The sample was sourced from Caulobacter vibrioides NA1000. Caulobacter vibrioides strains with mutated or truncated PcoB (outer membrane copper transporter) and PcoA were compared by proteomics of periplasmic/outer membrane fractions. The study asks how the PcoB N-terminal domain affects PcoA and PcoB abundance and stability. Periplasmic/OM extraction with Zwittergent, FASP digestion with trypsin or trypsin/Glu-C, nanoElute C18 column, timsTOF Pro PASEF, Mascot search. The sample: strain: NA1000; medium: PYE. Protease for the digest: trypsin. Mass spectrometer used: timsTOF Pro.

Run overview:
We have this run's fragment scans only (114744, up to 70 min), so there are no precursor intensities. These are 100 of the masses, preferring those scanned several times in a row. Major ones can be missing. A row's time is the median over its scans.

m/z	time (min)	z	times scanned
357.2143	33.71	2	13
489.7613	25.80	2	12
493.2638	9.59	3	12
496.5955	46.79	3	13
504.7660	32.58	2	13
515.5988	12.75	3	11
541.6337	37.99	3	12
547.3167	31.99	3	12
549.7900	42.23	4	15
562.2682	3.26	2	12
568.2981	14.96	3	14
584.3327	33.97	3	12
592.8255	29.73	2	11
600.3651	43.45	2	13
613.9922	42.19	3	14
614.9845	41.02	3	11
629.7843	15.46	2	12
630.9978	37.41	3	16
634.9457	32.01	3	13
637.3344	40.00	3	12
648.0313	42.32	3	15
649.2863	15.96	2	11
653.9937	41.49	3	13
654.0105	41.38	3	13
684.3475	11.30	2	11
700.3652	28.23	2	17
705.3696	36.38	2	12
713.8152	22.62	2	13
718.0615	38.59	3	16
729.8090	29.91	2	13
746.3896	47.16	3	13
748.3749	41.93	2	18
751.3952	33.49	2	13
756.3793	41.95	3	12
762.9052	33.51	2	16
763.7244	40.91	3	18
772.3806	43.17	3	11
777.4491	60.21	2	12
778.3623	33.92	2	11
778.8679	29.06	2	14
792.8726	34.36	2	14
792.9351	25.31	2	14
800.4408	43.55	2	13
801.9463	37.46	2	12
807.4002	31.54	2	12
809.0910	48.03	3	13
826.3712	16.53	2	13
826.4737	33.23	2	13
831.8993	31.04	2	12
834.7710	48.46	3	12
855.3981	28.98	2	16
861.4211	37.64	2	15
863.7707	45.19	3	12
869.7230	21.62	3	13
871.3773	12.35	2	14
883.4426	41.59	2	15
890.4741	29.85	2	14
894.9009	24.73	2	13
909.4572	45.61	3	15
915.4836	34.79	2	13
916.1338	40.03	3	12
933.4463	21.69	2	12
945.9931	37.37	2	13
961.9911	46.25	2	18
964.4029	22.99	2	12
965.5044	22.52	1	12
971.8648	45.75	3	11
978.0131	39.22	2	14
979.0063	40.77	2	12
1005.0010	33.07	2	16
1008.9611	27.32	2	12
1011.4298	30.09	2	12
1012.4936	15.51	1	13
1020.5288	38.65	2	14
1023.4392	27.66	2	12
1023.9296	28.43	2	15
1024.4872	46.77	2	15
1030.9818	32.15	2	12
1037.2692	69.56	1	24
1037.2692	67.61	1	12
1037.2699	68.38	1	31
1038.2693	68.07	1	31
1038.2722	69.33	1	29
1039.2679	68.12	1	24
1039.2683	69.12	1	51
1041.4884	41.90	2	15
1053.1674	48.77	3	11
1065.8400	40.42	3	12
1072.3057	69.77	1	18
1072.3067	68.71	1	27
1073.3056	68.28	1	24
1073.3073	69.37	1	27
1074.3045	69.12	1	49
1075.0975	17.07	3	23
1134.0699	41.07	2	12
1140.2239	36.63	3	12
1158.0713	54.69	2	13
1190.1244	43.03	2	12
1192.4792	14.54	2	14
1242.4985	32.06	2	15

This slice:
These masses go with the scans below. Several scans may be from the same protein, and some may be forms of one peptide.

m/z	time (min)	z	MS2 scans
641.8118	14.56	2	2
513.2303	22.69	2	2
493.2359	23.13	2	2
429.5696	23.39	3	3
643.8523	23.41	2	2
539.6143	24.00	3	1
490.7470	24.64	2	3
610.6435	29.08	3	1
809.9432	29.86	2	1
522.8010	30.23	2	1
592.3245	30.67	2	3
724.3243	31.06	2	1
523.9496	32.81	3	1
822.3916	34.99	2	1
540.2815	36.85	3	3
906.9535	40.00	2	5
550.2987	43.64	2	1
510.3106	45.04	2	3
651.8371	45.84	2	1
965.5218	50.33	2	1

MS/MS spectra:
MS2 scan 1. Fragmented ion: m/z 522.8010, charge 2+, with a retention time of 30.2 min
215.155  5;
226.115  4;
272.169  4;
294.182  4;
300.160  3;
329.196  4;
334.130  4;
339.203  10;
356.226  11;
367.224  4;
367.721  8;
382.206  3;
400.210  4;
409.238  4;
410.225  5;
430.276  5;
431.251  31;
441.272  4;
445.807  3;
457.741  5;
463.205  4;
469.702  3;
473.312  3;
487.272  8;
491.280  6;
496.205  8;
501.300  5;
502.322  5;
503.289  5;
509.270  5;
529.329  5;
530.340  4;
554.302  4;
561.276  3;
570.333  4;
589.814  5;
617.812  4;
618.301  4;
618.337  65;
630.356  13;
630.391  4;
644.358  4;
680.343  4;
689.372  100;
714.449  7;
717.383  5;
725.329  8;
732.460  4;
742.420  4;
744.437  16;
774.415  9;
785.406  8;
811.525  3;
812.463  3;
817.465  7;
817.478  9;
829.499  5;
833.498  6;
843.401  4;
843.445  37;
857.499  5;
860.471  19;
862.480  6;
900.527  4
Plausible peptides: not identified

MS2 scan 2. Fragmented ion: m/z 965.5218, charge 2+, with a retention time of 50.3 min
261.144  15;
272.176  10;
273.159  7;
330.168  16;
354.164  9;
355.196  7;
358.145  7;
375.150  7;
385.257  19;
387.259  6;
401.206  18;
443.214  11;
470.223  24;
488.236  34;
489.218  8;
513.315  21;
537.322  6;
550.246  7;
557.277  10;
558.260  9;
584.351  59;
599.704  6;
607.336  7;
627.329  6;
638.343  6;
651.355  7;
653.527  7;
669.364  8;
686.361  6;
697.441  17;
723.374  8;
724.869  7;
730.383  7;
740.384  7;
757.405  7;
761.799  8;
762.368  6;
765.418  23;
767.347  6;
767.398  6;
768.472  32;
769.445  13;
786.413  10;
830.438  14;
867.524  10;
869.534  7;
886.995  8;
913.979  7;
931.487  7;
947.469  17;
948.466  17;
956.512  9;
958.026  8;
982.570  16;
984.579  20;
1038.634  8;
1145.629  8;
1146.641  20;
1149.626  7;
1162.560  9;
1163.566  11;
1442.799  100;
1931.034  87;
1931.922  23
Plausible peptides:
- SALESPSLYDVAIAQLPR, firm, 99%
From: Tryptophan 2,3-dioxygenase (kynA, Q9A4E8)
Fragment assignments: 330.168 = int LES; 385.257 = y3; 401.206 = b4; 470.223 = b5-H2O; 488.236 = b5; 513.315 = y4; 584.351 = y5; 697.441 = y6; 765.418 = y14++; 767.398 = b8-H2O; 768.472 = y7; 948.466 = b9; 956.512 = precursor-H2O++; 982.570 = y9; 1145.629 = y10; 1162.560 = b11; 1163.566 = b11 isotope; 1442.799 = y13

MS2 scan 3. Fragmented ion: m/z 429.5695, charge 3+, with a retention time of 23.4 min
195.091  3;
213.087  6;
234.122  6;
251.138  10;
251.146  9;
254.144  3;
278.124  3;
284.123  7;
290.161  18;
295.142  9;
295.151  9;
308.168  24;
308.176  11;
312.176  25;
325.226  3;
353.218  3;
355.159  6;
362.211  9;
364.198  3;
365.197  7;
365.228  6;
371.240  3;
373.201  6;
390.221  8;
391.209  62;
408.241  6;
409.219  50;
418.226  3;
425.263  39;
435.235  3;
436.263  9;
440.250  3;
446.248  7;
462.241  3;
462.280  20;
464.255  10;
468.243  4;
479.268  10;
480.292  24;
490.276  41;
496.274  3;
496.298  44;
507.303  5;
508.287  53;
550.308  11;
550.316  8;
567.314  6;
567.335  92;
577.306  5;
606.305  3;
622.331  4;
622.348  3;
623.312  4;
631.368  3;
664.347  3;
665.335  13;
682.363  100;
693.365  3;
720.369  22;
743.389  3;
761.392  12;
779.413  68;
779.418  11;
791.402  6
Plausible peptides:
- HGLTVPDAALHR, firm, 99%
From: Tryptophan 2,3-dioxygenase (kynA, Q9A4E8)
Fragment assignments: 213.087 = int PD; 284.123 = int PDA; 290.161 = b3-H2O; 295.151 = y2-NH3; 308.168 = b3; 312.176 = y2; 355.159 = int PDAA; 391.209 = b4-H2O; 409.219 = b4; 425.263 = y3; 468.243 = int PDAAL; 479.268 = y4-NH3; 480.292 = a5; 496.298 = y4; 508.287 = b5; 550.308 = y5-NH3; 567.335 = y5; 664.347 = y6-H2O; 665.335 = y6-NH3; 682.363 = y6; 720.369 = b7; 779.413 = y7; 791.402 = b8

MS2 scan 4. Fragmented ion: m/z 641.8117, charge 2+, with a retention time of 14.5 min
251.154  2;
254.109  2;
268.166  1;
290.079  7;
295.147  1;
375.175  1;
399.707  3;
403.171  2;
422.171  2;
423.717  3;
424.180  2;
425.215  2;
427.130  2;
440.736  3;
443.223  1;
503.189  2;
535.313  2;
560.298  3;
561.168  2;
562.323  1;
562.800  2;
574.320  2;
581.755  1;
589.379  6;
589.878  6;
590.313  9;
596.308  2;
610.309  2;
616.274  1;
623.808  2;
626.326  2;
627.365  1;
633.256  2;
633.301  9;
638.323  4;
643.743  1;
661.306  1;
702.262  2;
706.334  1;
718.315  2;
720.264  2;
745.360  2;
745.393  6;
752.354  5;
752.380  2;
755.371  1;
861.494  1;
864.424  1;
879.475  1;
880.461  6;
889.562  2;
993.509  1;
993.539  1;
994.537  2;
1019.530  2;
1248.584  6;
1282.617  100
Plausible peptides:
- C(cam)EIKNVNSYR, firm, 99%
From: Aspartyl/glutamyl-tRNA(Asn/Gln) amidotransferase subunit B (gatB, Q9A5L1)
Fragment assignments: 290.079 = b2; 375.175 = a3; 403.171 = b3; 425.215 = y3; 440.736 = y7++; 633.301 = precursor-NH3++; 638.323 = y5; 752.380 = y6; 880.461 = y7; 993.539 = y8; 1282.617 = precursor

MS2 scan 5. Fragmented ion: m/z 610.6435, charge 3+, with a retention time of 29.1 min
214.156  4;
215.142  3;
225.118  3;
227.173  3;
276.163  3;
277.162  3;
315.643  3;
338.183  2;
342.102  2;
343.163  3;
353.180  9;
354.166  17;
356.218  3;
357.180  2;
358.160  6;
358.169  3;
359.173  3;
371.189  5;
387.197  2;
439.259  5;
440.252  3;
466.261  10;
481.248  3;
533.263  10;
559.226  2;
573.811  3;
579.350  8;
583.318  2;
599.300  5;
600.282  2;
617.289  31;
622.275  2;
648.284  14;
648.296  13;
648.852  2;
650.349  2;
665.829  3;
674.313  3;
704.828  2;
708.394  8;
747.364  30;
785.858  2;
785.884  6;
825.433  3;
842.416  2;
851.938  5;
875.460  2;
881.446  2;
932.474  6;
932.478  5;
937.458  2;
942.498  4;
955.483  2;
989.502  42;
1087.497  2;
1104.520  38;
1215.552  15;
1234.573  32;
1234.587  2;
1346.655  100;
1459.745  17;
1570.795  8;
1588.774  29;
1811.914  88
Plausible peptides:
- QIEILEDGGKVDQETR, firm, 99%
From: Aspartyl/glutamyl-tRNA(Asn/Gln) amidotransferase subunit B (gatB, Q9A5L1)
Fragment assignments: 214.156 = a2; 227.173 = int IL; 276.163 = y2; 315.643 = y5-H2O++; 343.163 = int VDQ; 353.180 = b3-H2O; 354.166 = b3-NH3; 356.218 = int IEI; 358.160 = int LED; 371.189 = b3; 387.197 = y3-H2O; 466.261 = b4-H2O; 533.263 = y4; 579.350 = b5-H2O; 583.318 = b11-NH3++; 617.289 = y11++; 648.296 = y5; 708.394 = b6-H2O; 747.364 = y6; 785.884 = y14-H2O++; 842.416 = y15-H2O++; 875.460 = y7; 932.478 = y8; 937.458 = b9-H2O; 955.483 = b9; 989.502 = y9; 1087.497 = y10-NH3; 1104.520 = y10; 1215.552 = y11-H2O; 1346.655 = y12; 1459.745 = y13; 1570.795 = y14-H2O; 1588.774 = y14

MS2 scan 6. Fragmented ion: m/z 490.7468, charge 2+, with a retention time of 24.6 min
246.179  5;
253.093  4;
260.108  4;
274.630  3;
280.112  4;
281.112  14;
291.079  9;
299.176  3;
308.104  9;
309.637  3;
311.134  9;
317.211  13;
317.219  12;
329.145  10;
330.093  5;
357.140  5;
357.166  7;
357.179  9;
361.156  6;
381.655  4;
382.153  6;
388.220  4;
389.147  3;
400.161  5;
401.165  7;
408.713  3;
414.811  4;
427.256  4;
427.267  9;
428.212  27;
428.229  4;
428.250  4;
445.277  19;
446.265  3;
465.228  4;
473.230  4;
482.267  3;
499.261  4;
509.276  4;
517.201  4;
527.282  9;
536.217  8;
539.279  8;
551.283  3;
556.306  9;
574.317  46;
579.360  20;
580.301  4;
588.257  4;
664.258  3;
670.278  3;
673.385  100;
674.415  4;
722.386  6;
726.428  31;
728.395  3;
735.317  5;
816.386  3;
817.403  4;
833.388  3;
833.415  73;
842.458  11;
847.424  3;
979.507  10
Plausible peptides:
- FC(cam)VEQAVK, firm, 99%
From: Aspartyl/glutamyl-tRNA(Asn/Gln) amidotransferase subunit B (gatB, Q9A5L1)
Fragment assignments: 246.179 = y2; 280.112 = a2; 308.104 = b2; 311.134 = int EQA-H2O; 317.219 = y3; 329.145 = int EQA; 389.147 = int C(cam)VE; 427.267 = y4-H2O; 428.212 = int VEQA; 428.250 = y4-NH3; 445.277 = y4; 536.217 = b4; 556.306 = y5-H2O; 574.317 = y5; 673.385 = y6; 735.317 = b6; 833.415 = y7

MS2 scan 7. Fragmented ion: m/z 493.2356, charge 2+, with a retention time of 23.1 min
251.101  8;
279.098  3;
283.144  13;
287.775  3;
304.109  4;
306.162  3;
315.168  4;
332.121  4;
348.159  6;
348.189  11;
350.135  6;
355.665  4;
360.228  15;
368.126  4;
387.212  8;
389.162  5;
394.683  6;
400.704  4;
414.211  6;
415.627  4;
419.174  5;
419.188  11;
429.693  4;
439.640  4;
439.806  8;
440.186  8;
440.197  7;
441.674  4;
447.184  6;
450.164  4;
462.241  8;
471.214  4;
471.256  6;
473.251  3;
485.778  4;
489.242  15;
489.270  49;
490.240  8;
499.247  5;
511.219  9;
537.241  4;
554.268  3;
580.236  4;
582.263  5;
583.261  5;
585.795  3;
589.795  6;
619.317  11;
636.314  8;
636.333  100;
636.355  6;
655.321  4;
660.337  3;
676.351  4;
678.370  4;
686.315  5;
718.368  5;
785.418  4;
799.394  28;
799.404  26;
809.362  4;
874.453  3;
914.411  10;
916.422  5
Plausible peptides:
- ADYFEAAAK, firm, 99%
From: Aspartyl/glutamyl-tRNA(Asn/Gln) amidotransferase subunit B (gatB, Q9A5L1)
Fragment assignments: 251.101 = int DY-CO; 279.098 = int DY; 332.121 = b3-H2O; 350.135 = b3; 360.228 = y4; 471.256 = y5-H2O; 489.270 = y5; 511.219 = int YFEA; 619.317 = y6-NH3; 636.333 = y6; 799.394 = y7; 914.411 = y8

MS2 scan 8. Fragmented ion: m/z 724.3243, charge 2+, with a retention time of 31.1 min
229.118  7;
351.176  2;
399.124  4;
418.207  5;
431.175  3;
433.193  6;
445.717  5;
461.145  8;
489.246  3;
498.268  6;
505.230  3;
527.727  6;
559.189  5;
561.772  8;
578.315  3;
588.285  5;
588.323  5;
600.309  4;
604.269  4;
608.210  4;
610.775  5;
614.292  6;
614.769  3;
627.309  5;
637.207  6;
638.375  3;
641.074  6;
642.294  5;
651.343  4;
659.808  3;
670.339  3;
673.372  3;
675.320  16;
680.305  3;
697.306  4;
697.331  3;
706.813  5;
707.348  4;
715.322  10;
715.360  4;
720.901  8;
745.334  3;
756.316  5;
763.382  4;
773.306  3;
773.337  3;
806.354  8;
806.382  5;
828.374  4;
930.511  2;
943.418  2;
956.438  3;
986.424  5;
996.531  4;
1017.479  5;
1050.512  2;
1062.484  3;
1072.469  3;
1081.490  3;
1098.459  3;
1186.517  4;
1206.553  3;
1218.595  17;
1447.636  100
Plausible peptides:
- EVFEHMWAGEGR, firm, 99%
From: Aspartyl/glutamyl-tRNA(Asn/Gln) amidotransferase subunit B (gatB, Q9A5L1)
Fragment assignments: 229.118 = b2; 418.207 = y4; 489.246 = y5; 505.230 = b4; 527.727 = y9-H2O++; 614.292 = a5; 642.294 = b5; 659.808 = y11++; 675.320 = y6; 715.322 = precursor-H2O++; 745.334 = a6; 773.337 = b6; 806.354 = y7; 943.418 = y8; 1072.469 = y9

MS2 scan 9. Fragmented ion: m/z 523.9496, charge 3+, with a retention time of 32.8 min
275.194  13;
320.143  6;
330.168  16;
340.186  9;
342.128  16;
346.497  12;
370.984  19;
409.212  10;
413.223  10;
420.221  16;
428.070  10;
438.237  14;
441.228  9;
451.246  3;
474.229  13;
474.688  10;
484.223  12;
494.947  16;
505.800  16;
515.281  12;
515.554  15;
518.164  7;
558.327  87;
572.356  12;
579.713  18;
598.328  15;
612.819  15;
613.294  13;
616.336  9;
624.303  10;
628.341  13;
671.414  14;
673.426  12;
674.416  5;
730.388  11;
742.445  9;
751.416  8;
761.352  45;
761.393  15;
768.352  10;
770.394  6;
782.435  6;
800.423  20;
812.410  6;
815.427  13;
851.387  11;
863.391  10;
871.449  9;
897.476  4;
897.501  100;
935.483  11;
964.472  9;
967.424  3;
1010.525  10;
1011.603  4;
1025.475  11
Plausible peptides:
- SIEETLPELPDAKK, good, 90%
From: Aspartyl/glutamyl-tRNA(Asn/Gln) amidotransferase subunit B (gatB, Q9A5L1)
Fragment assignments: 330.168 = b3; 340.186 = int LPE; 505.800 = y9++; 558.327 = y5; 671.414 = y6; 770.394 = b7; 782.435 = y7-H2O; 897.501 = y8

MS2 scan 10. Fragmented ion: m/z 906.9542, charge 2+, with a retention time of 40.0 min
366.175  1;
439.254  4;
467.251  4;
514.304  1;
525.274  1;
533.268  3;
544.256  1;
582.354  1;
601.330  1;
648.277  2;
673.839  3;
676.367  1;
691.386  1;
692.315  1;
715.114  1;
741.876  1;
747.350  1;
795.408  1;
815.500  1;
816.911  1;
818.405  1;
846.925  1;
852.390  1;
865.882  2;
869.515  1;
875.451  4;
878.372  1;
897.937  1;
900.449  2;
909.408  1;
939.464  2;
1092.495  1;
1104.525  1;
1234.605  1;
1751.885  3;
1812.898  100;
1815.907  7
Relative to scan 5, this peptide measures about 17.01 Da lighter. The peaks in common include scan 5's y4, y6, y7 and y10.
Plausible peptides:
- (pyro)-QIEILEDGGKVDQETR, good, 90%
From: Aspartyl/glutamyl-tRNA(Asn/Gln) amidotransferase subunit B (gatB, Q9A5L1)
Fragment assignments: 439.254 = a4; 467.251 = b4; 533.268 = y4; 544.256 = y10-NH3++; 673.839 = y12++; 747.350 = y6; 875.451 = y7; 897.937 = precursor-H2O++; 1104.525 = y10; 1812.898 = precursor

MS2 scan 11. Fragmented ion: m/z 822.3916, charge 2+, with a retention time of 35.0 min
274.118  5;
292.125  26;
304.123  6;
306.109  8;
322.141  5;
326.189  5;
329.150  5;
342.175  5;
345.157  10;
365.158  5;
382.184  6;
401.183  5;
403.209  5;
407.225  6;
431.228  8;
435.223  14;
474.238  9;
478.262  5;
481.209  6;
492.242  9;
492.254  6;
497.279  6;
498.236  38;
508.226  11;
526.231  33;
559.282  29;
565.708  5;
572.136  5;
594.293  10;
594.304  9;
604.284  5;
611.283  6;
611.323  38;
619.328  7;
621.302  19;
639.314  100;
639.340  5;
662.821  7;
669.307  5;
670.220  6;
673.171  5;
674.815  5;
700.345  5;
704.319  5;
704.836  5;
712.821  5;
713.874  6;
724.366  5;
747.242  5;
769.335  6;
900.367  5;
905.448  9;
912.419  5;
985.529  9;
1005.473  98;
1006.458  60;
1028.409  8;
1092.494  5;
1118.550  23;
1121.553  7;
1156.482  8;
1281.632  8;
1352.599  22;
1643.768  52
Plausible peptides: no peptide assigned

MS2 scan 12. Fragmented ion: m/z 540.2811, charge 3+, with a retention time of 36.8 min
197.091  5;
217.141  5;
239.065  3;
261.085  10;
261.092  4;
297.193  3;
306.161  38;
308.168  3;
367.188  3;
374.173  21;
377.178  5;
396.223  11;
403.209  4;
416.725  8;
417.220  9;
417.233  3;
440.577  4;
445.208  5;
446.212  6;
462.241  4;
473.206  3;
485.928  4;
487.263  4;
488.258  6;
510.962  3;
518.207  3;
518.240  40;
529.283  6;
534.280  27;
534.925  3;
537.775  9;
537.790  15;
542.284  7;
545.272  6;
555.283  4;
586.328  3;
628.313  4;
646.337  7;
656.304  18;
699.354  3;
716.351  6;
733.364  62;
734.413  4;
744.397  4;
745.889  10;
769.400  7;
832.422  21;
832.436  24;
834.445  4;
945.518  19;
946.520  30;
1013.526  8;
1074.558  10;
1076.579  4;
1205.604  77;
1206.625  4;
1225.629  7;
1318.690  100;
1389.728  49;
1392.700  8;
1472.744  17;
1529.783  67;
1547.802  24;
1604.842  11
Plausible peptides:
- AGTALMEIVSKPDMR, firm, 99%
From: Aspartyl/glutamyl-tRNA(Asn/Gln) amidotransferase subunit B (gatB, Q9A5L1)
Fragment assignments: 261.092 = int ME; 306.161 = y2; 367.188 = y6++; 374.173 = int LME; 396.223 = b5-H2O; 416.725 = y7++; 417.220 = int TALM; 487.263 = int LMEI; 518.240 = y4; 534.280 = precursor-H2O+++; 537.790 = y9++; 545.272 = b6; 646.337 = y5; 656.304 = b7-H2O; 716.351 = y6-NH3; 733.364 = y6; 745.889 = y13++; 769.400 = b8-H2O; 832.436 = y7; 945.518 = y8; 1074.558 = y9; 1205.604 = y10; 1318.690 = y11; 1389.728 = y12; 1472.744 = y13-H2O; 1529.783 = y14-H2O; 1547.802 = y14

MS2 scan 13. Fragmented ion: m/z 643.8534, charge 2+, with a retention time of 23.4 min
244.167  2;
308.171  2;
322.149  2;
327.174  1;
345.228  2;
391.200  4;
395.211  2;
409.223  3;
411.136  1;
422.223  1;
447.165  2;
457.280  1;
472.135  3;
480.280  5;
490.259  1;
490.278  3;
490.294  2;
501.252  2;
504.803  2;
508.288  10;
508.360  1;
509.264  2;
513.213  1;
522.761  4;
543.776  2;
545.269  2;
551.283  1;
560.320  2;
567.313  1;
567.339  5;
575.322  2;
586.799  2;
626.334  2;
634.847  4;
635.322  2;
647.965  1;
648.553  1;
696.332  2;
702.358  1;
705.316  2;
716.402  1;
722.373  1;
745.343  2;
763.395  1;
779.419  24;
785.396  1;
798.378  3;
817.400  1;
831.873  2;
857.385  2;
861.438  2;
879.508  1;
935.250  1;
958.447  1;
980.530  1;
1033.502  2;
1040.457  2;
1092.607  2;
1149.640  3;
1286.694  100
Same neutral mass as scan 3, at another charge and at about the same time. The peaks in common include scan 3's b3, b4, b5, y5 and y7.
Plausible peptides:
- HGLTVPDAALHR, firm, 99%
From: Tryptophan 2,3-dioxygenase (kynA, Q9A4E8)
Fragment assignments: 308.171 = b3; 409.223 = b4; 490.278 = y9++; 508.288 = b5; 567.339 = y5; 575.322 = y11++; 634.847 = precursor-H2O++; 702.358 = b7-H2O; 779.419 = y7; 1092.607 = y10; 1149.640 = y11; 1286.694 = precursor

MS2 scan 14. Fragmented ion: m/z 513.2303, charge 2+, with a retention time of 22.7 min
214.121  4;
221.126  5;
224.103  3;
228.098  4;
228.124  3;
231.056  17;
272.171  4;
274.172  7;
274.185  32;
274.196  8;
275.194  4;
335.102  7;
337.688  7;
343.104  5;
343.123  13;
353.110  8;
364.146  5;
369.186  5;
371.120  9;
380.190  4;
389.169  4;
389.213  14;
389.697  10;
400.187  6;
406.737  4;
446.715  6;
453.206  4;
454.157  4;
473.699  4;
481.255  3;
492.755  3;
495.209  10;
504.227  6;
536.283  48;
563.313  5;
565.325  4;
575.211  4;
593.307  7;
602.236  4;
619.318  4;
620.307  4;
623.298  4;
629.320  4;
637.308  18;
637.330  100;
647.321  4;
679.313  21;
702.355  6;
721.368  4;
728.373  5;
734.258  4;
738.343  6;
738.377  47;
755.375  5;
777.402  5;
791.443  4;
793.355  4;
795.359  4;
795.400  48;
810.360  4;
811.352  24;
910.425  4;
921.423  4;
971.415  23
Plausible peptides:
- DDGTTFDVR, firm, 99%
From: Aspartyl/glutamyl-tRNA(Asn/Gln) amidotransferase subunit B (gatB, Q9A5L1)
Fragment assignments: 274.185 = y2; 371.120 = b4-H2O; 389.213 = y3; 446.715 = y8-H2O++; 504.227 = precursor-H2O++; 536.283 = y4; 619.318 = y5-H2O; 620.307 = y5-NH3; 637.330 = y5; 734.258 = b7-H2O; 738.377 = y6; 795.400 = y7; 910.425 = y8

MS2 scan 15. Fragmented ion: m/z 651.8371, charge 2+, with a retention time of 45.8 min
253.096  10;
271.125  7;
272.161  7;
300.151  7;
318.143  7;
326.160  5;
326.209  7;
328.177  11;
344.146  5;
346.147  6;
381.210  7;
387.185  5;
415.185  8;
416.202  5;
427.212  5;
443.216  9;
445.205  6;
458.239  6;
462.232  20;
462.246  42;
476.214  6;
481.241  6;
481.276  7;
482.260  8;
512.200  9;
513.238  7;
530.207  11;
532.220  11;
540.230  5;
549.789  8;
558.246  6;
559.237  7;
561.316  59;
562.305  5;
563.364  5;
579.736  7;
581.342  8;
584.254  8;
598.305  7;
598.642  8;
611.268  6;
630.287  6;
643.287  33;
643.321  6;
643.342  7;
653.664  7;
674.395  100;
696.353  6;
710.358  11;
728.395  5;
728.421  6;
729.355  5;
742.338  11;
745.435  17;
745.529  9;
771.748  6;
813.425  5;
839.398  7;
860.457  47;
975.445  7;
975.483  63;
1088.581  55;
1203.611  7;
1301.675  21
Plausible peptides:
- VDLDDALVTWR, firm, 99%
From: Tryptophan 2,3-dioxygenase (kynA, Q9A4E8)
Fragment assignments: 344.146 = int DLD; 415.185 = int LDDA; 443.216 = b4; 462.246 = y3; 540.230 = b5-H2O; 558.246 = b5; 561.316 = y4; 611.268 = b6-H2O; 643.321 = precursor-NH3++; 674.395 = y5; 728.421 = y6-NH3; 745.435 = y6; 860.457 = y7; 975.483 = y8; 1088.581 = y9; 1203.611 = y10

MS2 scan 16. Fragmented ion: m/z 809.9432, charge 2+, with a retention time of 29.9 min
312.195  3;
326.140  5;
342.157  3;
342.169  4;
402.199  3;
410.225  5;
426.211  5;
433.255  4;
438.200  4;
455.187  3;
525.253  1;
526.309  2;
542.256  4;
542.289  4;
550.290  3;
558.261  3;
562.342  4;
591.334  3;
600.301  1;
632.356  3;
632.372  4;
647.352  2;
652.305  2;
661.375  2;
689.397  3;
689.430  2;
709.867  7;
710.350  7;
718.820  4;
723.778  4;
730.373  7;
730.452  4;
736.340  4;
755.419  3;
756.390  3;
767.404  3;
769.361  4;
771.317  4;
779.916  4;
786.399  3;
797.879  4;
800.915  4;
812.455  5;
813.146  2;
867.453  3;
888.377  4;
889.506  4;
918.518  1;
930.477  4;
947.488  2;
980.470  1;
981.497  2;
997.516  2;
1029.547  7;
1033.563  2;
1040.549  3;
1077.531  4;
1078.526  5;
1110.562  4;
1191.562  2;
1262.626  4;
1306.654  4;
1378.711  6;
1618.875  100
Plausible peptides:
- AKLNYVTVGSNDLPK, good, 90%
From: Glyoxalase family protein (CCNA_00157, A0A0H3C5B2)
Fragment assignments: 689.397 = b6; 730.373 = y7; 889.506 = b8; 930.477 = y9; 1029.547 = y10; 1033.563 = b10; 1262.626 = b12; 1306.654 = y12; 1618.875 = precursor

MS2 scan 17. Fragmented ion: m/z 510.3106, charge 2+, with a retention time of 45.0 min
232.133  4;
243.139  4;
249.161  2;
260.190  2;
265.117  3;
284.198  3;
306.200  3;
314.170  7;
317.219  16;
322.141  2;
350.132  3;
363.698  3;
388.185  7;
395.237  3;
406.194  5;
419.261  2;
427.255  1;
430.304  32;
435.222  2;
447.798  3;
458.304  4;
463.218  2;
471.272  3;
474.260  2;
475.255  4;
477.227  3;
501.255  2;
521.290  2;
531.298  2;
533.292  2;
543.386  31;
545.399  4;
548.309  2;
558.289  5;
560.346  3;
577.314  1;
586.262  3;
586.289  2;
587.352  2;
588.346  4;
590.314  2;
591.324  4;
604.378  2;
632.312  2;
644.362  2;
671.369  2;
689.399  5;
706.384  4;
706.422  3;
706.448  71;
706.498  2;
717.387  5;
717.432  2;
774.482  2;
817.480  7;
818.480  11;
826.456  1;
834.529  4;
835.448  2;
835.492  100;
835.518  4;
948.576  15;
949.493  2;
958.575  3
Plausible peptides:
- ALEYLLGLK, firm, 99%
From: Tryptophan 2,3-dioxygenase (kynA, Q9A4E8)
Fragment assignments: 284.198 = int LLG; 314.170 = b3; 317.219 = y3; 388.185 = int LEY-H2O; 406.194 = int LEY; 430.304 = y4; 477.227 = b4; 543.386 = y5; 590.314 = b5; 706.448 = y6; 817.480 = y7-H2O; 835.492 = y7; 948.576 = y8

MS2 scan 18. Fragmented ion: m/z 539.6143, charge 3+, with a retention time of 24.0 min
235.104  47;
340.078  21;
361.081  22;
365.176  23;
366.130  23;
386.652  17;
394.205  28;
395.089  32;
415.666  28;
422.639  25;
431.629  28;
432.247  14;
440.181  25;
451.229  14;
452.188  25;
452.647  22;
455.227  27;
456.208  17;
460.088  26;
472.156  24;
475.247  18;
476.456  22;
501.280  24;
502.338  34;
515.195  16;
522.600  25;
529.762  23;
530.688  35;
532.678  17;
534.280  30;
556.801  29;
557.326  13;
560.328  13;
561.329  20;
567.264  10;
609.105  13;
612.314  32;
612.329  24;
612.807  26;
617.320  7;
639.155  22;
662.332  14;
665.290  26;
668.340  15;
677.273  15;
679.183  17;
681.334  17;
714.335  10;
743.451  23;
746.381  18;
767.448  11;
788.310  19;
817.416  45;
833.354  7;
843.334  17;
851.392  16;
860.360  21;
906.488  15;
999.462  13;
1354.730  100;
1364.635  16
Plausible peptides:
- DFLEHAHQHTLIR, tentative, 45%
- something else, tentative, 55%
From: MCP-signal associated domain protein (CCNA_02976, A0A0H3CB44), if the peptide is right
Fragment assignments: 235.104 = a2; 502.338 = y4; 556.801 = y9++; 612.329 = y10-H2O++; 612.807 = y10-NH3++; 767.448 = y6; 1354.730 = y11

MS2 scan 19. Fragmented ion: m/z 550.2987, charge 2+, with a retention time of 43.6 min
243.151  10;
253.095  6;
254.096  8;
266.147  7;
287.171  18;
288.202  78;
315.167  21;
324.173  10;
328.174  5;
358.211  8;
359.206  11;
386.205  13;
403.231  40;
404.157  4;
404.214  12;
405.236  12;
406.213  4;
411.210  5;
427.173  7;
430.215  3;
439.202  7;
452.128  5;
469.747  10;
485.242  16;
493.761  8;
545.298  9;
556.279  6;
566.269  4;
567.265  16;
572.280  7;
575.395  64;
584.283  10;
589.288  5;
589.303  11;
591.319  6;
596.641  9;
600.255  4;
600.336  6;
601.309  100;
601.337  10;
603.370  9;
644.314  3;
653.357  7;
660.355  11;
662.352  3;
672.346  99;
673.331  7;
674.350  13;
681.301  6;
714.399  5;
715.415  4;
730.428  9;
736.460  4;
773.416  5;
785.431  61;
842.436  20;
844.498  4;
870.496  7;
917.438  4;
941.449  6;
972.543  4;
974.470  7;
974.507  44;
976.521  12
Plausible peptides: unassigned

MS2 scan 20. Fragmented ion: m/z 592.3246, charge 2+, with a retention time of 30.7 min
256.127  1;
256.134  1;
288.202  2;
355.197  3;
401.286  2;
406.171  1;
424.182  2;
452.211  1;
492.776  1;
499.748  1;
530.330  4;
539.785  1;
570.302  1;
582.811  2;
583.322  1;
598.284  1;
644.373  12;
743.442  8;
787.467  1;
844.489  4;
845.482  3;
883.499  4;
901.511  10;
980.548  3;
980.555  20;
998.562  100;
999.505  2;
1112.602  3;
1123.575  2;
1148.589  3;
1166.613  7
Plausible peptides:
- ANPGTVNELLR, firm, 99%
From: Aspartyl/glutamyl-tRNA(Asn/Gln) amidotransferase subunit B (gatB, Q9A5L1)
Fragment assignments: 256.127 = int PGT; 288.202 = y2; 355.197 = int PGTV; 401.286 = y3; 424.182 = b5-NH3; 530.330 = y4; 583.322 = precursor-H2O++; 598.284 = int PGTVNE; 644.373 = y5; 743.442 = y6; 844.489 = y7; 883.499 = y8-H2O; 901.511 = y8; 980.555 = y9-H2O; 998.562 = y9; 1112.602 = y10

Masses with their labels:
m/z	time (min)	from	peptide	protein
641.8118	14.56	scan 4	C(cam)EIKNVNSYR	gatB
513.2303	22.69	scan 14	DDGTTFDVR	gatB
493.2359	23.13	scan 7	ADYFEAAAK	gatB
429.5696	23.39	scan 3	HGLTVPDAALHR	kynA
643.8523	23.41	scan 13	HGLTVPDAALHR	kynA
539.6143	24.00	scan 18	DFLEHAHQHTLIR (only a guess)	MCP-signal associated domain protein (A0A0H3CB44), if the peptide is right
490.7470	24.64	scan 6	FC(cam)VEQAVK	gatB
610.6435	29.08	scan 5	QIEILEDGGKVDQETR	gatB
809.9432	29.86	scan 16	AKLNYVTVGSNDLPK	Glyoxalase family protein (A0A0H3C5B2)
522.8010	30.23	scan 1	no label	-
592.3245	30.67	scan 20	ANPGTVNELLR	gatB
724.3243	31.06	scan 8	EVFEHMWAGEGR	gatB
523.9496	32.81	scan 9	SIEETLPELPDAKK	gatB
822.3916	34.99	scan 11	no label	-
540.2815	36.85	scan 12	AGTALMEIVSKPDMR	gatB
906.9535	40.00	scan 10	(pyro)-QIEILEDGGKVDQETR	gatB
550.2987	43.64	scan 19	no label	-
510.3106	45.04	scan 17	ALEYLLGLK	kynA
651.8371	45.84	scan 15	VDLDDALVTWR	kynA
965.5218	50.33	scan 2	SALESPSLYDVAIAQLPR	kynA

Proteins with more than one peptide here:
- Scans 2, 3, 13, 15 and 17: 4 peptides of Tryptophan 2,3-dioxygenase (kynA, Q9A4E8). These scans cover residues 114-122, 142-171 and 208-218 of its 263 residues.
- Scans 4, 5, 6, 7, 8, 9, 10, 12, 14 and 20: 9 peptides of Aspartyl/glutamyl-tRNA(Asn/Gln) amidotransferase subunit B (gatB, Q9A5L1). These scans cover residues 66-73, 122-130, 159-173, 234-243, 256-271, 312-325, 349-357, 412-423 and 482-492 of its 498 residues.